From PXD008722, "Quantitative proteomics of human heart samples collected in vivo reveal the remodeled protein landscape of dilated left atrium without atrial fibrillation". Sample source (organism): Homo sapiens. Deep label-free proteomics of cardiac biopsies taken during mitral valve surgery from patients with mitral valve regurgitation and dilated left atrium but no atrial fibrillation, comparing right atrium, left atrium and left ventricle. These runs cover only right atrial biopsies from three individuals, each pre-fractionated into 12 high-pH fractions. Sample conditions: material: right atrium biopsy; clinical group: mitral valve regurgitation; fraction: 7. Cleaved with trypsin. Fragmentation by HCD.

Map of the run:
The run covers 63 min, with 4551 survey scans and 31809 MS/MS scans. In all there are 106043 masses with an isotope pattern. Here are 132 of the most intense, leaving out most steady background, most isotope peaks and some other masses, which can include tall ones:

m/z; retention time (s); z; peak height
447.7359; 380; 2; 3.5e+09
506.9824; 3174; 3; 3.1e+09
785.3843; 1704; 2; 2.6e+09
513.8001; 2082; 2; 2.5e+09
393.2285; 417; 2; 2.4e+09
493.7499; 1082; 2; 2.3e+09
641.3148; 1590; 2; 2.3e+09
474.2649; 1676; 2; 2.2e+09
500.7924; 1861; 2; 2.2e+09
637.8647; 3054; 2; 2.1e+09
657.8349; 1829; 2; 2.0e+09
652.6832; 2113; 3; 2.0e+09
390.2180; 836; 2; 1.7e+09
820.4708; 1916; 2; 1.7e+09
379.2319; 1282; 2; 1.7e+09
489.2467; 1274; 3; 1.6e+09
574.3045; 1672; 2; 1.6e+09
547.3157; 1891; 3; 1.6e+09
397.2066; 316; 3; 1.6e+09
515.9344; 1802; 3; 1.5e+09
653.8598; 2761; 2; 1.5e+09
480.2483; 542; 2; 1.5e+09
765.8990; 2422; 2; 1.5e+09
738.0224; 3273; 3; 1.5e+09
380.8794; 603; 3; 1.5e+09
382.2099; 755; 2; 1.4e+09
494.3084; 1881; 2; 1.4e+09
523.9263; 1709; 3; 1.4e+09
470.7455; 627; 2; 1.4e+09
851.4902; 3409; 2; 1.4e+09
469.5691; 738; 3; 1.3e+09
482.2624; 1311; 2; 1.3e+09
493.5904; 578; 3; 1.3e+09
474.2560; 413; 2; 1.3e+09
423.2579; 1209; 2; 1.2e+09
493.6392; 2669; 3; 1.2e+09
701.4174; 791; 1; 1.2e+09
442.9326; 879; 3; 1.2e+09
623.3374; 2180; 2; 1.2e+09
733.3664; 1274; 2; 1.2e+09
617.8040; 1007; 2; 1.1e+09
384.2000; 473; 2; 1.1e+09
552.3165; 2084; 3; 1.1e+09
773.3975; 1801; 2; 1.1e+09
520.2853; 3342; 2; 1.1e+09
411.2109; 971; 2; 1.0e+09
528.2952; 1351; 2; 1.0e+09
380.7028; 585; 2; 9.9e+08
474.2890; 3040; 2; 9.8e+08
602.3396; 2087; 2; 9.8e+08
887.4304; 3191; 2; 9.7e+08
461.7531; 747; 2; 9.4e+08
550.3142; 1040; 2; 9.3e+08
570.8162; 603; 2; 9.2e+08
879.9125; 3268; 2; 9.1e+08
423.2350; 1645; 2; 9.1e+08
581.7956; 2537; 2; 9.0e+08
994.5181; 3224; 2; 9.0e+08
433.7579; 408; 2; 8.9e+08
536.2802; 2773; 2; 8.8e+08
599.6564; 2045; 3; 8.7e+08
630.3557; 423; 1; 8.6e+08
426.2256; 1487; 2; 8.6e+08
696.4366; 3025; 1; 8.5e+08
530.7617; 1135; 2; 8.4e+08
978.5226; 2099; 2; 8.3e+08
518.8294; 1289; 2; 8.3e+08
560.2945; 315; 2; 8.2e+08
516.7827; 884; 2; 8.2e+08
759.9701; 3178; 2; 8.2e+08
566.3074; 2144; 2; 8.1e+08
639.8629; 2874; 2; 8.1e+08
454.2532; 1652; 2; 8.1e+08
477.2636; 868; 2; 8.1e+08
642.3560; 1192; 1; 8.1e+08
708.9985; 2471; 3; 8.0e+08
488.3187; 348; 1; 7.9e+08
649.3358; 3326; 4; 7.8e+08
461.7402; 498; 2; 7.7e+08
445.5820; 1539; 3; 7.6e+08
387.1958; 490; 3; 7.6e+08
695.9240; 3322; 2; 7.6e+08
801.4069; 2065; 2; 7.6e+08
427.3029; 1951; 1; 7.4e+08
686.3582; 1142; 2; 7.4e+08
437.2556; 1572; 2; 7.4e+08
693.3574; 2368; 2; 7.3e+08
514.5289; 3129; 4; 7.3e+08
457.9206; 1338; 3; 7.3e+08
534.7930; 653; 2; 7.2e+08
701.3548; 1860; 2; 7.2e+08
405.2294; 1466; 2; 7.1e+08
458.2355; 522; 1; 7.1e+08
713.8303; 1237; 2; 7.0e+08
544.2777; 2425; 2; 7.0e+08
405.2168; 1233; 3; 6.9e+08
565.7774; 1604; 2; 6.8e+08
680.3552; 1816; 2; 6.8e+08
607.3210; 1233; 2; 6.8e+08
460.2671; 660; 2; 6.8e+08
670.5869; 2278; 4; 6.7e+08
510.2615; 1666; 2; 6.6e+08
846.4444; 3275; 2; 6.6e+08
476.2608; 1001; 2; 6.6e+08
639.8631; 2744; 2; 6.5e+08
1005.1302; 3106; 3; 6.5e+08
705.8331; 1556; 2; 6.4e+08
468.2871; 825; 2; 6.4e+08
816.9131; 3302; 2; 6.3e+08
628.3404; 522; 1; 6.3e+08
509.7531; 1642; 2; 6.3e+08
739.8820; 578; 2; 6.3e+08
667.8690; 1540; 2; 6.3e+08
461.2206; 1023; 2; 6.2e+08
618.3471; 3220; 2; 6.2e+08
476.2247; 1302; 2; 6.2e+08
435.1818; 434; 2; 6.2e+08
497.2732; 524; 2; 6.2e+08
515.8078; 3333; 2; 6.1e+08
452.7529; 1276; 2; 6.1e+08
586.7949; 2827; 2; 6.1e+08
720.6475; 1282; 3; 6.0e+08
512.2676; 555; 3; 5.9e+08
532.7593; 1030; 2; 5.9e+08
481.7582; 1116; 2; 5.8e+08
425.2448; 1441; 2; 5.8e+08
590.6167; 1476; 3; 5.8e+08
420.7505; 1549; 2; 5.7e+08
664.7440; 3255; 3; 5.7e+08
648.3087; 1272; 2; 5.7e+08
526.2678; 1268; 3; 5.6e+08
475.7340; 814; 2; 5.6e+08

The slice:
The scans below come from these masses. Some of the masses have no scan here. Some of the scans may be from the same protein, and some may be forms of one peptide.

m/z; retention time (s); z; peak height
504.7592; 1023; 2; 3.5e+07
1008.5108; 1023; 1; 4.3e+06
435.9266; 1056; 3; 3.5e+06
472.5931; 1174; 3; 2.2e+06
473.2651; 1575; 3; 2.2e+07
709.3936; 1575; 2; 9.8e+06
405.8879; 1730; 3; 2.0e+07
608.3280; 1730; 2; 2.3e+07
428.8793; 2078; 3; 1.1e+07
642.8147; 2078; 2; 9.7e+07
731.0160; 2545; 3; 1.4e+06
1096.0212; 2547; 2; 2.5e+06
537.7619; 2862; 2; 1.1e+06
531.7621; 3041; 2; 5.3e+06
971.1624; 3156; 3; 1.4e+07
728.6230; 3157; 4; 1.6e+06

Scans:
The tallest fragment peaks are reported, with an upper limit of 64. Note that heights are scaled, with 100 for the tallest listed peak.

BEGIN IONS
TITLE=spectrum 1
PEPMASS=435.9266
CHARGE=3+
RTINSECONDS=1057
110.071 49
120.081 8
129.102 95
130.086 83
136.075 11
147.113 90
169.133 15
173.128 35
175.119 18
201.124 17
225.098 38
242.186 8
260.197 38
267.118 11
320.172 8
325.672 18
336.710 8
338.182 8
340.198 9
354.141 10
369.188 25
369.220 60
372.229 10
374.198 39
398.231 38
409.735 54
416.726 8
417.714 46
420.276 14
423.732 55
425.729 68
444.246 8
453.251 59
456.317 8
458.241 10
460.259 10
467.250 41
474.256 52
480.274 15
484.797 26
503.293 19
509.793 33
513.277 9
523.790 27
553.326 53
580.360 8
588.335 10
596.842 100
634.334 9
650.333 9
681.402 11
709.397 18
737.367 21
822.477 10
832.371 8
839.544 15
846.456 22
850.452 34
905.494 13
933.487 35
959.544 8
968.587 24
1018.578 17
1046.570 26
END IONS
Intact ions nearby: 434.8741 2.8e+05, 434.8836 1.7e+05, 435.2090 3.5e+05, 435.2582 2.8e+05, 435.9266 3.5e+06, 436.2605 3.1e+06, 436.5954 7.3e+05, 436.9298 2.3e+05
Peak labels: 110.071 (immonium H), 129.102 (y_1-H2O), 130.086 (y_1-NH3), 147.113 (y_1), 173.128 (a_2), 201.124 (b_2), 225.098 (internal SH), 242.186 (y_2-H2O), 260.197 (y_2), 320.172 (b_3-H2O), 338.182 (b_3), 354.141 (internal SHE), 369.220 (y_9^3), 398.231 (y_10^3), 416.726 (b_7-H2O^2), 420.276 (y_7^2), 425.729 (b_7^2), 456.317 (y_4), 474.256 (b_8^2), 484.797 (y_8^2), 513.277 (internal EIRN), 523.790 (b_9^2), 553.326 (y_9^2), 588.335 (y_10-NH3^2), 596.842 (y_10^2), 839.544 (y_7), 850.452 (b_7), 968.587 (y_8), 1018.578 (a_9), 1046.570 (b_9)
Candidates, best first:
  LSHEIRNPVIK, 99%
Protein: Myomesin-3 (MYOM3, Q5VTT5)

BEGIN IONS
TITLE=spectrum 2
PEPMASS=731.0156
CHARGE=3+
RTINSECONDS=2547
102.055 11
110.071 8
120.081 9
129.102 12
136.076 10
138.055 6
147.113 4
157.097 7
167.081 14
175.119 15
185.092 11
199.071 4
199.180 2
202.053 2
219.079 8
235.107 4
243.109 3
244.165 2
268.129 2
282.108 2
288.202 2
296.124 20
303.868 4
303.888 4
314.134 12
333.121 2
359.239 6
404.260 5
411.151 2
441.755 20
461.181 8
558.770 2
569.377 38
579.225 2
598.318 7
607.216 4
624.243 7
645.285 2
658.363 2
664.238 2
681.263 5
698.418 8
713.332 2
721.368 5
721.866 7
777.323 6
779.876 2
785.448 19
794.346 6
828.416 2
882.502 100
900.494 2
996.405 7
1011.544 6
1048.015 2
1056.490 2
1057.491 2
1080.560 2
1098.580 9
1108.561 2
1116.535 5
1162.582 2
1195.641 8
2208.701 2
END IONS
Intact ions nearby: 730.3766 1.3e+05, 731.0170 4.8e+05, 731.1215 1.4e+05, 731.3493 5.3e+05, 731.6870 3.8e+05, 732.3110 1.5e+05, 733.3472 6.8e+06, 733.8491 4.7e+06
Peak labels: 102.055 (immonium E), 136.076 (immonium Y), 157.097 (internal PS-CO), 167.081 (internal PS-H2O), 175.119 (y_1), 185.092 (internal PS), 219.079 (b_2), 243.109 (internal NQ), 288.202 (y_2), 296.124 (internal PSE-H2O), 314.134 (internal PSE), 333.121 (b_3), 359.239 (y_3), 441.755 (y_8^2), 461.181 (b_4), 569.377 (y_5), 598.318 (y_11^2), 607.216 (b_5-NH3), 624.243 (b_5), 664.238 (b_6-NH3), 681.263 (b_6), 698.418 (y_6), 777.323 (b_7-NH3), 785.448 (y_7), 794.346 (b_7), 882.502 (y_8), 996.405 (b_9), 1011.544 (y_9), 1080.560 (y_10-H2O), 1098.580 (y_10), 1195.641 (y_11)
Candidates, best first:
  AM[Oxidation]NQYGLSDPSEPSEPIALR, 99%
Protein: Myomesin-3 (MYOM3, Q5VTT5)

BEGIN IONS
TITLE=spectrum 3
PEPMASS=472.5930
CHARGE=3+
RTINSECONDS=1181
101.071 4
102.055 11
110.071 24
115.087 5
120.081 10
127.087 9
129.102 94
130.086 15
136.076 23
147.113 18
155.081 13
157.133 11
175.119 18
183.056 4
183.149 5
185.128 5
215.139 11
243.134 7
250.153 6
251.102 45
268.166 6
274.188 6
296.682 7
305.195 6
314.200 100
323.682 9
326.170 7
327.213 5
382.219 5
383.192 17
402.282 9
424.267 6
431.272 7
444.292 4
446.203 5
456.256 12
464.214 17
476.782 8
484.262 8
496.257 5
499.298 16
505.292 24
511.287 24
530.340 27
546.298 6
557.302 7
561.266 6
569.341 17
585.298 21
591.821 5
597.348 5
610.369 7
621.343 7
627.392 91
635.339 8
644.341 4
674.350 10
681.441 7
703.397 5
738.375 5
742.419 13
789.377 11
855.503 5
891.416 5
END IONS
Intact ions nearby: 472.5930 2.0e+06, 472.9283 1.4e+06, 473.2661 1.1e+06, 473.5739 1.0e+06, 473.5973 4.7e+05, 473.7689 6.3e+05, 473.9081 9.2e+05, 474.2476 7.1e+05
Peak labels: 101.071 (immonium Q), 127.087 (internal GP-CO), 129.102 (y_1-H2O), 130.086 (y_1-NH3), 136.076 (immonium Y), 147.113 (y_1), 155.081 (internal GP), 251.102 (a_2), 268.166 (internal GPL), 314.200 (y_5^2), 326.170 (internal PLD), 382.219 (internal PQR), 383.192 (internal GPLD), 402.282 (y_3), 446.203 (b_4-H2O), 464.214 (b_4), 476.782 (y_8^2), 505.292 (y_9^2), 530.340 (y_4), 561.266 (b_5), 569.341 (y_10^2), 610.369 (y_5-NH3), 627.392 (y_5), 674.350 (b_6), 742.419 (y_6), 789.377 (b_7), 855.503 (y_7)
Candidates, best first:
  DYKGPLDPQRVK, 99%
Protein: Myomesin-3 (MYOM3, Q5VTT5)

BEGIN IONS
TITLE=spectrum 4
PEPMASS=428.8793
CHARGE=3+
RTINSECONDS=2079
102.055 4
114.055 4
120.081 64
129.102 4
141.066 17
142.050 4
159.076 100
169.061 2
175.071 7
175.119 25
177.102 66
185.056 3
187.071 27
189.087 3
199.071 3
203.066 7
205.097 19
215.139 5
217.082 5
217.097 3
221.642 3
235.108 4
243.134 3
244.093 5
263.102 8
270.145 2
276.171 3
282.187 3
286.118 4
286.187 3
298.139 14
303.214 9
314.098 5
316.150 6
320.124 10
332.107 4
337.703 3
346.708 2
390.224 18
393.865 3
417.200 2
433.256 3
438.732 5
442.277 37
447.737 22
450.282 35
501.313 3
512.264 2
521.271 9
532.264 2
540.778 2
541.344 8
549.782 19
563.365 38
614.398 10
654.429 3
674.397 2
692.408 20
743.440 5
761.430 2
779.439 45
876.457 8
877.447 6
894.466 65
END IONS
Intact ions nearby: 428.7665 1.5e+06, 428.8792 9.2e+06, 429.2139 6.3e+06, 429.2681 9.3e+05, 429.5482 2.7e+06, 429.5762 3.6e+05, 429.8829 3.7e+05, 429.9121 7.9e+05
Peak labels: 102.055 (immonium E), 120.081 (immonium F), 159.076 (a_2), 169.061 (b_2-H2O), 175.071 (internal DS-CO), 175.119 (y_1), 177.102 (internal GF-CO), 185.056 (internal DS-H2O), 187.071 (b_2), 189.087 (internal SE-CO), 199.071 (internal SE-H2O), 203.066 (internal DS), 205.097 (internal GF), 215.139 (internal EI-CO), 217.082 (internal SE), 235.108 (internal FD-CO), 243.134 (internal EI), 244.093 (b_3), 263.102 (internal FD), 276.171 (internal FK), 282.187 (y_4^2), 286.187 (y_2-NH3), 303.214 (y_2), 314.098 (internal DSE-H2O), 320.124 (internal GFD), 332.107 (internal DSE), 337.703 (y_5-H2O^2), 346.708 (y_5^2), 390.224 (y_6^2), 433.256 (y_3-NH3), 438.732 (y_7-H2O^2), 447.737 (y_7^2), 450.282 (y_3), 512.264 (y_8-H2O^2), 521.271 (y_8^2), 540.778 (y_9-H2O^2), 549.782 (y_9^2), 563.365 (y_4), 674.397 (y_5-H2O), 692.408 (y_5), 761.430 (y_6-H2O), 779.439 (y_6), 876.457 (y_7-H2O), 877.447 (y_7-NH3), 894.466 (y_7)
Candidates, best first:
  DAGFDSEIFKR, 99%
Protein: Myomesin-3 (MYOM3, Q5VTT5)

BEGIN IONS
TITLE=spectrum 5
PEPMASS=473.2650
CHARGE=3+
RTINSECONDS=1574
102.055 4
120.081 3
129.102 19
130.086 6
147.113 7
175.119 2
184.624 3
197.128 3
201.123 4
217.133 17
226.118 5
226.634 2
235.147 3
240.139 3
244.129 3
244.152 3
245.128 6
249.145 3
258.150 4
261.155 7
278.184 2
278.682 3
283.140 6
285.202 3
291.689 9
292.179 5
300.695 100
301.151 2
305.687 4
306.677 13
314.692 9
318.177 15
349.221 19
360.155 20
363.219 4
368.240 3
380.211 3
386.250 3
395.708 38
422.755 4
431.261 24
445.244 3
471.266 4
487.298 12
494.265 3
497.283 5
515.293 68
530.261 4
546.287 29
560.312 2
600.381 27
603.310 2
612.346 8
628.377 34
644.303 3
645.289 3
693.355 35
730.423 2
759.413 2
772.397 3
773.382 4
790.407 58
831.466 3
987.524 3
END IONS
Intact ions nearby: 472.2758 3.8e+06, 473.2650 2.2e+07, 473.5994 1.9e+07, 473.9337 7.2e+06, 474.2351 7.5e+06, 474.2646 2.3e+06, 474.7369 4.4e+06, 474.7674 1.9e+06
Peak labels: 102.055 (immonium E), 120.081 (immonium F), 129.102 (y_1-H2O), 130.086 (y_1-NH3), 147.113 (y_1), 184.624 (b_3-H2O^2), 217.133 (internal PF-CO), 244.129 (y_2-NH3), 245.128 (internal PF), 249.145 (b_4-H2O^2), 258.150 (b_4^2), 261.155 (y_2), 285.202 (b_2), 301.151 (y_3-NH3), 305.687 (b_5-H2O^2), 314.692 (b_5^2), 318.177 (y_3), 360.155 (internal PFD), 363.219 (b_6^2), 368.240 (b_3-H2O), 386.250 (b_3), 395.708 (y_7^2), 431.261 (y_4), 487.298 (a_4), 494.265 (b_8^2), 497.283 (b_4-H2O), 515.293 (b_4), 530.261 (internal PFDLG), 546.287 (y_5), 600.381 (a_5), 628.377 (b_5), 644.303 (internal PFDLGN), 693.355 (y_6), 772.397 (y_7-H2O), 773.382 (y_7-NH3), 790.407 (y_7), 987.524 (b_8)
Candidates, best first:
  RKTEIPFDLGNK, 99%
Protein: Myomesin-3 (MYOM3, Q5VTT5)

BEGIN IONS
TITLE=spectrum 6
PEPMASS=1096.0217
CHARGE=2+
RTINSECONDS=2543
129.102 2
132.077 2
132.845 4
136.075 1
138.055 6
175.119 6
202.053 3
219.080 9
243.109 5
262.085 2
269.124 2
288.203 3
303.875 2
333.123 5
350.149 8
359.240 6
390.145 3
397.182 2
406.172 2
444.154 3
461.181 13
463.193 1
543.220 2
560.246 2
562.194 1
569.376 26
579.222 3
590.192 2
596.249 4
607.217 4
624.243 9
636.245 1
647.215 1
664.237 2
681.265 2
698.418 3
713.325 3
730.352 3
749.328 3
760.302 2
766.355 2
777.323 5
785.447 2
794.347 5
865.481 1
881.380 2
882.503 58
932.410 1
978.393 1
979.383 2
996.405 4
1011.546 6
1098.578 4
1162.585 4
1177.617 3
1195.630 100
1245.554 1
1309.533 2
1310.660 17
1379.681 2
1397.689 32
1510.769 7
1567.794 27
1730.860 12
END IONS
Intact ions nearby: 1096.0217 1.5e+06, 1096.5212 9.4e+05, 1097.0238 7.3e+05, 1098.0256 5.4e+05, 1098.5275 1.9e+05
The same neutral mass as scan 2, in a different charge state and at about the same time. Shared peaks include scan 2's y_3, y_5, y_6, y_7, y_8, y_9, y_10 and y_11.
Peak labels: 136.075 (immonium Y), 175.119 (y_1), 219.080 (b_2), 243.109 (internal NQ), 262.085 (internal M[Oxidation]N), 269.124 (b_3-CH4SO), 288.203 (y_2), 333.123 (b_3), 359.240 (y_3), 390.145 (internal M[Oxidation]NQ), 397.182 (b_4-CH4SO), 406.172 (internal NQY), 444.154 (b_4-NH3), 461.181 (b_4), 463.193 (internal NQYG), 560.246 (b_5-CH4SO), 569.376 (y_5), 596.249 (a_5), 607.217 (b_5-NH3), 624.243 (b_5), 664.237 (b_6-NH3), 681.265 (b_6), 698.418 (y_6), 730.352 (b_7-CH4SO), 766.355 (a_7), 777.323 (b_7-NH3), 785.447 (y_7), 794.347 (b_7), 865.481 (y_8-NH3), 881.380 (b_8), 882.503 (y_8), 932.410 (b_9-CH4SO), 978.393 (b_9-H2O), 979.383 (b_9-NH3), 996.405 (b_9), 1011.546 (y_9), 1098.578 (y_10), 1177.617 (y_11-H2O), 1195.630 (y_11), 1309.533 (b_12), 1310.660 (y_12), 1379.681 (y_13-H2O), 1397.689 (y_13), 1510.769 (y_14), 1567.794 (y_15), 1730.860 (y_16)
Candidates, best first:
  AM[Oxidation]NQYGLSDPSEPSEPIALR, 99%
Protein: Myomesin-3 (MYOM3, Q5VTT5)

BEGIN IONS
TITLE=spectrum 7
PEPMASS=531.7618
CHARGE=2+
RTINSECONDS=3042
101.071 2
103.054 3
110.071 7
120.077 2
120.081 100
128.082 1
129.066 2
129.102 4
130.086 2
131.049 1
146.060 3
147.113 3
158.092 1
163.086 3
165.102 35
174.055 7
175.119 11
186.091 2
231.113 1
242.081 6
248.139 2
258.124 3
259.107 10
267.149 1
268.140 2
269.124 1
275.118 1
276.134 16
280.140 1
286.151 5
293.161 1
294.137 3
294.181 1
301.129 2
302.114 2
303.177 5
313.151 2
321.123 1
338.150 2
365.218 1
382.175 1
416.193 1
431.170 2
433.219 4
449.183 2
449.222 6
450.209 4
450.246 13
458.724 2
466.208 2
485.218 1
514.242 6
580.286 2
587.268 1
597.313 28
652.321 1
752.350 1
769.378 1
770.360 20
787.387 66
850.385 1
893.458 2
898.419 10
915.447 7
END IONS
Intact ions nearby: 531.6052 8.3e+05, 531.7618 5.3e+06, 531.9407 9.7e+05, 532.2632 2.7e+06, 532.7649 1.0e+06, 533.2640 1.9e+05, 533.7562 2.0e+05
Peak labels: 101.071 (immonium Q), 120.081 (immonium F), 158.092 (y_1-NH3), 175.119 (y_1), 248.139 (a_2), 258.124 (b_2-H2O), 259.107 (b_2-NH3), 276.134 (b_2), 286.151 (y_2-NH3), 303.177 (y_2), 338.150 (internal W[Trp->Kynurenin]F), 433.219 (y_3-NH3), 449.183 (b_3-NH3), 450.246 (y_3), 466.208 (b_3), 485.218 (internal W[Trp->Kynurenin]FF), 580.286 (y_4-NH3), 597.313 (y_4), 770.360 (y_5-NH3), 787.387 (y_5), 898.419 (y_6-NH3), 915.447 (y_6)
Candidates, best first:
  FQW[Trp->Kynurenin]FFQR, 90%
Protein: Myomesin-3 (MYOM3, Q5VTT5)

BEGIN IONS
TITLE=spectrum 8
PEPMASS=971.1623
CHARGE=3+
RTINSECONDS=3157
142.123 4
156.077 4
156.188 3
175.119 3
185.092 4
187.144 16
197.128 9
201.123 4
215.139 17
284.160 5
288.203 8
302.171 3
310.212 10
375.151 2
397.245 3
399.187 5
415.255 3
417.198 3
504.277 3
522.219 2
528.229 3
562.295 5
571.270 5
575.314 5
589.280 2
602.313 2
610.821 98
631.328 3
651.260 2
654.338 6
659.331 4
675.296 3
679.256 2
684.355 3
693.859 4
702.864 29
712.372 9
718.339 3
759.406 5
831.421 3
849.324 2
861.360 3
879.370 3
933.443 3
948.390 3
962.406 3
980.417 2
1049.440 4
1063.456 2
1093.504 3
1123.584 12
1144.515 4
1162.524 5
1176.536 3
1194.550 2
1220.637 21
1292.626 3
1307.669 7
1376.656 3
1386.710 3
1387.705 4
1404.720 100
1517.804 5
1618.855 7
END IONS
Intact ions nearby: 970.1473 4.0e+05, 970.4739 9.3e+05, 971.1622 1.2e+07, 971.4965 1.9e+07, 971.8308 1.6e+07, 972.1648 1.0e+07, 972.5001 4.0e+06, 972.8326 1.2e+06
Peak labels: 175.119 (y_1), 185.092 (internal PS), 187.144 (a_2), 197.128 (b_2-H2O), 201.123 (internal IS), 215.139 (b_2), 284.160 (internal TIS-H2O), 288.203 (y_2), 302.171 (internal TIS), 310.212 (b_3-H2O), 375.151 (internal STDA), 397.245 (b_4-H2O), 415.255 (b_4), 417.198 (internal ISTD), 504.277 (y_4), 562.295 (y_10^2), 575.314 (y_5), 602.313 (y_11-NH3^2), 610.821 (y_11^2), 631.328 (b_6), 654.338 (y_12^2), 684.355 (b_7-H2O), 693.859 (y_13-H2O^2), 702.864 (y_13^2), 712.372 (y_6), 759.406 (y_14^2), 831.421 (b_8-H2O), 1093.504 (b_10), 1123.584 (y_10), 1176.536 (b_11-H2O), 1194.550 (b_11), 1220.637 (y_11), 1292.626 (y_24^2), 1307.669 (y_12), 1376.656 (b_13-H2O), 1386.710 (y_13-H2O), 1387.705 (y_13-NH3), 1404.720 (y_13), 1517.804 (y_14), 1618.855 (y_15)
Candidates, best first:
  ITISTDAFEDTVTIPSPPTNVHASEIR, 99%
Protein: Myomesin-3 (MYOM3, Q5VTT5)

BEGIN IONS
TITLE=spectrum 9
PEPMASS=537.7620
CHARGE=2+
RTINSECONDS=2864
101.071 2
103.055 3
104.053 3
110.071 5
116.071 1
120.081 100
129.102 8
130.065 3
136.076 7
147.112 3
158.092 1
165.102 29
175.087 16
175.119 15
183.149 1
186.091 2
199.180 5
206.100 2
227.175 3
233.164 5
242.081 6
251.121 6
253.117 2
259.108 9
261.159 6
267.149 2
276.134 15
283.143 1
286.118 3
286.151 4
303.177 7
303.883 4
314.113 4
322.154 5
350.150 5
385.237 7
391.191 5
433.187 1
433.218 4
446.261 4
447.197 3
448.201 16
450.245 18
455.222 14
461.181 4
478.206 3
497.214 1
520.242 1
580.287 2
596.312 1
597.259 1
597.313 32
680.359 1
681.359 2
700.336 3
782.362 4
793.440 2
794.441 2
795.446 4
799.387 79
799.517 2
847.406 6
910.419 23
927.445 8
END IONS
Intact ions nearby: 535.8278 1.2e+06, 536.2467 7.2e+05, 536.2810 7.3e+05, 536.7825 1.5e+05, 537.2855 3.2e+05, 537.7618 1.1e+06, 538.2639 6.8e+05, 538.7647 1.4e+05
Against scan 7, this peptide measures about 12.00 Da heavier. Recurring here: scan 7's b_2, y_1, y_2, y_3 and y_4. Moved by the same mass: scan 7's b_3 to 478.206, y_5 to 799.387, y_6 to 927.445.
Peak labels: 101.071 (immonium Q), 120.081 (immonium F), 158.092 (y_1-NH3), 175.119 (y_1), 259.108 (b_2-NH3), 276.134 (b_2), 286.151 (y_2-NH3), 303.177 (y_2), 322.154 (internal W[Oxidation]F-CO), 350.150 (internal W[Oxidation]F), 433.218 (y_3-NH3), 450.245 (y_3), 461.181 (b_3-NH3), 478.206 (b_3), 497.214 (internal W[Oxidation]FF), 580.287 (y_4-NH3), 597.313 (y_4), 782.362 (y_5-NH3), 799.387 (y_5), 910.419 (y_6-NH3), 927.445 (y_6)
Candidates, best first:
  FQW[Oxidation]FFQR, 90%
Protein: Myomesin-3 (MYOM3, Q5VTT5)

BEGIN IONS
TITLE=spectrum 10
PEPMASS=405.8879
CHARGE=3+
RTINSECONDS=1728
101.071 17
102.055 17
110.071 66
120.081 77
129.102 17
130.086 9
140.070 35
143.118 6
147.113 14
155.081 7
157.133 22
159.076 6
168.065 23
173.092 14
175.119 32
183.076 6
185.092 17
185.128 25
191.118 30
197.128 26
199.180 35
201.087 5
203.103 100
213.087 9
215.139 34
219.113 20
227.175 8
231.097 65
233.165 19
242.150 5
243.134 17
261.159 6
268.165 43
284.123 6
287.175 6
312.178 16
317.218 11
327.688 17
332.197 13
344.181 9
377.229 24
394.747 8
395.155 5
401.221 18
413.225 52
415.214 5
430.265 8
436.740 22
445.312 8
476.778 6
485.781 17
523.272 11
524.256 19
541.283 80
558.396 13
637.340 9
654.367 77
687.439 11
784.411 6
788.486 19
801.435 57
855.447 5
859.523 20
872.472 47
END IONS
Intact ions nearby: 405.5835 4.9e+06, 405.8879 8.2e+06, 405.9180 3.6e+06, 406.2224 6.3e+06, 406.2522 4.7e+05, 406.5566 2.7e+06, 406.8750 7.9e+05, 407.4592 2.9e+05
Peak labels: 101.071 (immonium Q), 102.055 (immonium E), 110.071 (immonium H), 120.081 (immonium F), 157.133 (internal IA-CO), 175.119 (y_1), 185.128 (internal IA), 191.118 (internal AF-CO), 203.103 (a_2), 213.087 (b_2-H2O), 215.139 (internal EI-CO), 219.113 (internal AF), 231.097 (b_2), 233.165 (internal FL-CO), 242.150 (internal LQ), 243.134 (internal EI), 261.159 (internal FL), 312.178 (y_2), 327.688 (y_5^2), 332.197 (internal IAF), 344.181 (b_3), 401.221 (y_6^2), 413.225 (y_3), 415.214 (b_4), 436.740 (y_7^2), 523.272 (y_4-H2O), 524.256 (y_4-NH3), 541.283 (y_4), 637.340 (y_5-NH3), 654.367 (y_5), 784.411 (y_6-NH3), 801.435 (y_6), 855.447 (y_7-NH3), 872.472 (y_7)
Candidates, best first:
  TEIAFLQTHR, 99%
Protein: Myomesin-3 (MYOM3, Q5VTT5)
Probable co-eluting peptide: LLEATELKGIK [z=3] - 147.113 (y_1), 227.175 (b_2), 317.218 (y_3), 445.312 (y_4), 558.396 (y_5), 687.439 (y_6), 788.486 (y_7), 859.523 (y_8)

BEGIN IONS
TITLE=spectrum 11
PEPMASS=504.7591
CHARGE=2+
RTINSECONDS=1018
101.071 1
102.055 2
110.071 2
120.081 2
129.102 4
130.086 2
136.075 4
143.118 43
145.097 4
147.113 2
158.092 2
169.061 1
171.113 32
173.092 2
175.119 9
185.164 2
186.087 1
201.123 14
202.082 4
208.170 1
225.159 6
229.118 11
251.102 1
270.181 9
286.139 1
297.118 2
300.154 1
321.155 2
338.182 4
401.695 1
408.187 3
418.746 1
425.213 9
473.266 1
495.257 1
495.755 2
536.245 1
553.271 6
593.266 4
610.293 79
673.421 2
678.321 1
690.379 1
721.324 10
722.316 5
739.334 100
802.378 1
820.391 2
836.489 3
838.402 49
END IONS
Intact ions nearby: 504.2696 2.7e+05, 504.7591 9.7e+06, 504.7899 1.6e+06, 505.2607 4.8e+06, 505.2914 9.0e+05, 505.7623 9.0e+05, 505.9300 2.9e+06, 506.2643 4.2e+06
Peak labels: 101.071 (immonium Q), 102.055 (immonium E), 136.075 (immonium Y), 143.118 (a_2), 158.092 (y_1-NH3), 171.113 (b_2), 175.119 (y_1), 186.087 (internal GQ), 201.123 (internal VE-CO), 229.118 (internal VE), 251.102 (internal SY), 270.181 (b_3), 286.139 (internal VEG), 321.155 (y_2-NH3), 338.182 (y_2), 408.187 (y_3-NH3), 425.213 (y_3), 495.755 (prec-H2O^2), 536.245 (y_4-NH3), 553.271 (y_4), 593.266 (y_5-NH3), 610.293 (y_5), 721.324 (y_6-H2O), 722.316 (y_6-NH3), 739.334 (y_6), 820.391 (y_7-H2O), 838.402 (y_7)
Candidates, best first:
  GLVEGQSYR, 99%
Protein: Myomesin-3 (MYOM3, Q5VTT5)

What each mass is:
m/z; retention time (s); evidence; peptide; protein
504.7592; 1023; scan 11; GLVEGQSYR; MYOM3
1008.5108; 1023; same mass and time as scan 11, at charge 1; GLVEGQSYR; MYOM3
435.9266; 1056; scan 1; LSHEIRNPVIK; MYOM3
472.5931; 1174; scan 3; DYKGPLDPQRVK; MYOM3
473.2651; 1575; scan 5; RKTEIPFDLGNK; MYOM3
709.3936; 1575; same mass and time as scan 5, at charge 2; RKTEIPFDLGNK; MYOM3
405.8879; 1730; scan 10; TEIAFLQTHR; MYOM3
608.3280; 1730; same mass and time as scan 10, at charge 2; TEIAFLQTHR; MYOM3
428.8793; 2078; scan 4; DAGFDSEIFKR; MYOM3
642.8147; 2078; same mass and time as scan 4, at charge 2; DAGFDSEIFKR; MYOM3
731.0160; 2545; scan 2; AM[Oxidation]NQYGLSDPSEPSEPIALR; MYOM3
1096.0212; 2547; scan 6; AM[Oxidation]NQYGLSDPSEPSEPIALR; MYOM3
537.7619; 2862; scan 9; FQW[Oxidation]FFQR; MYOM3
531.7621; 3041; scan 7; FQW[Trp->Kynurenin]FFQR; MYOM3
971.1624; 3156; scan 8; ITISTDAFEDTVTIPSPPTNVHASEIR; MYOM3
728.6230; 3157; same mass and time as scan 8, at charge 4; ITISTDAFEDTVTIPSPPTNVHASEIR; MYOM3

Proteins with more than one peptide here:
- Scans 1, 2, 3, 4, 5, 6, 7, 8, 9, 10 and 11: 9 peptides of Myomesin-3 (MYOM3, Q5VTT5). These scans cover residues 111-120, 254-264, 436-444, 475-513, 577-596, 935-946, 997-1007 and 1151-1157 of its 1437 residues.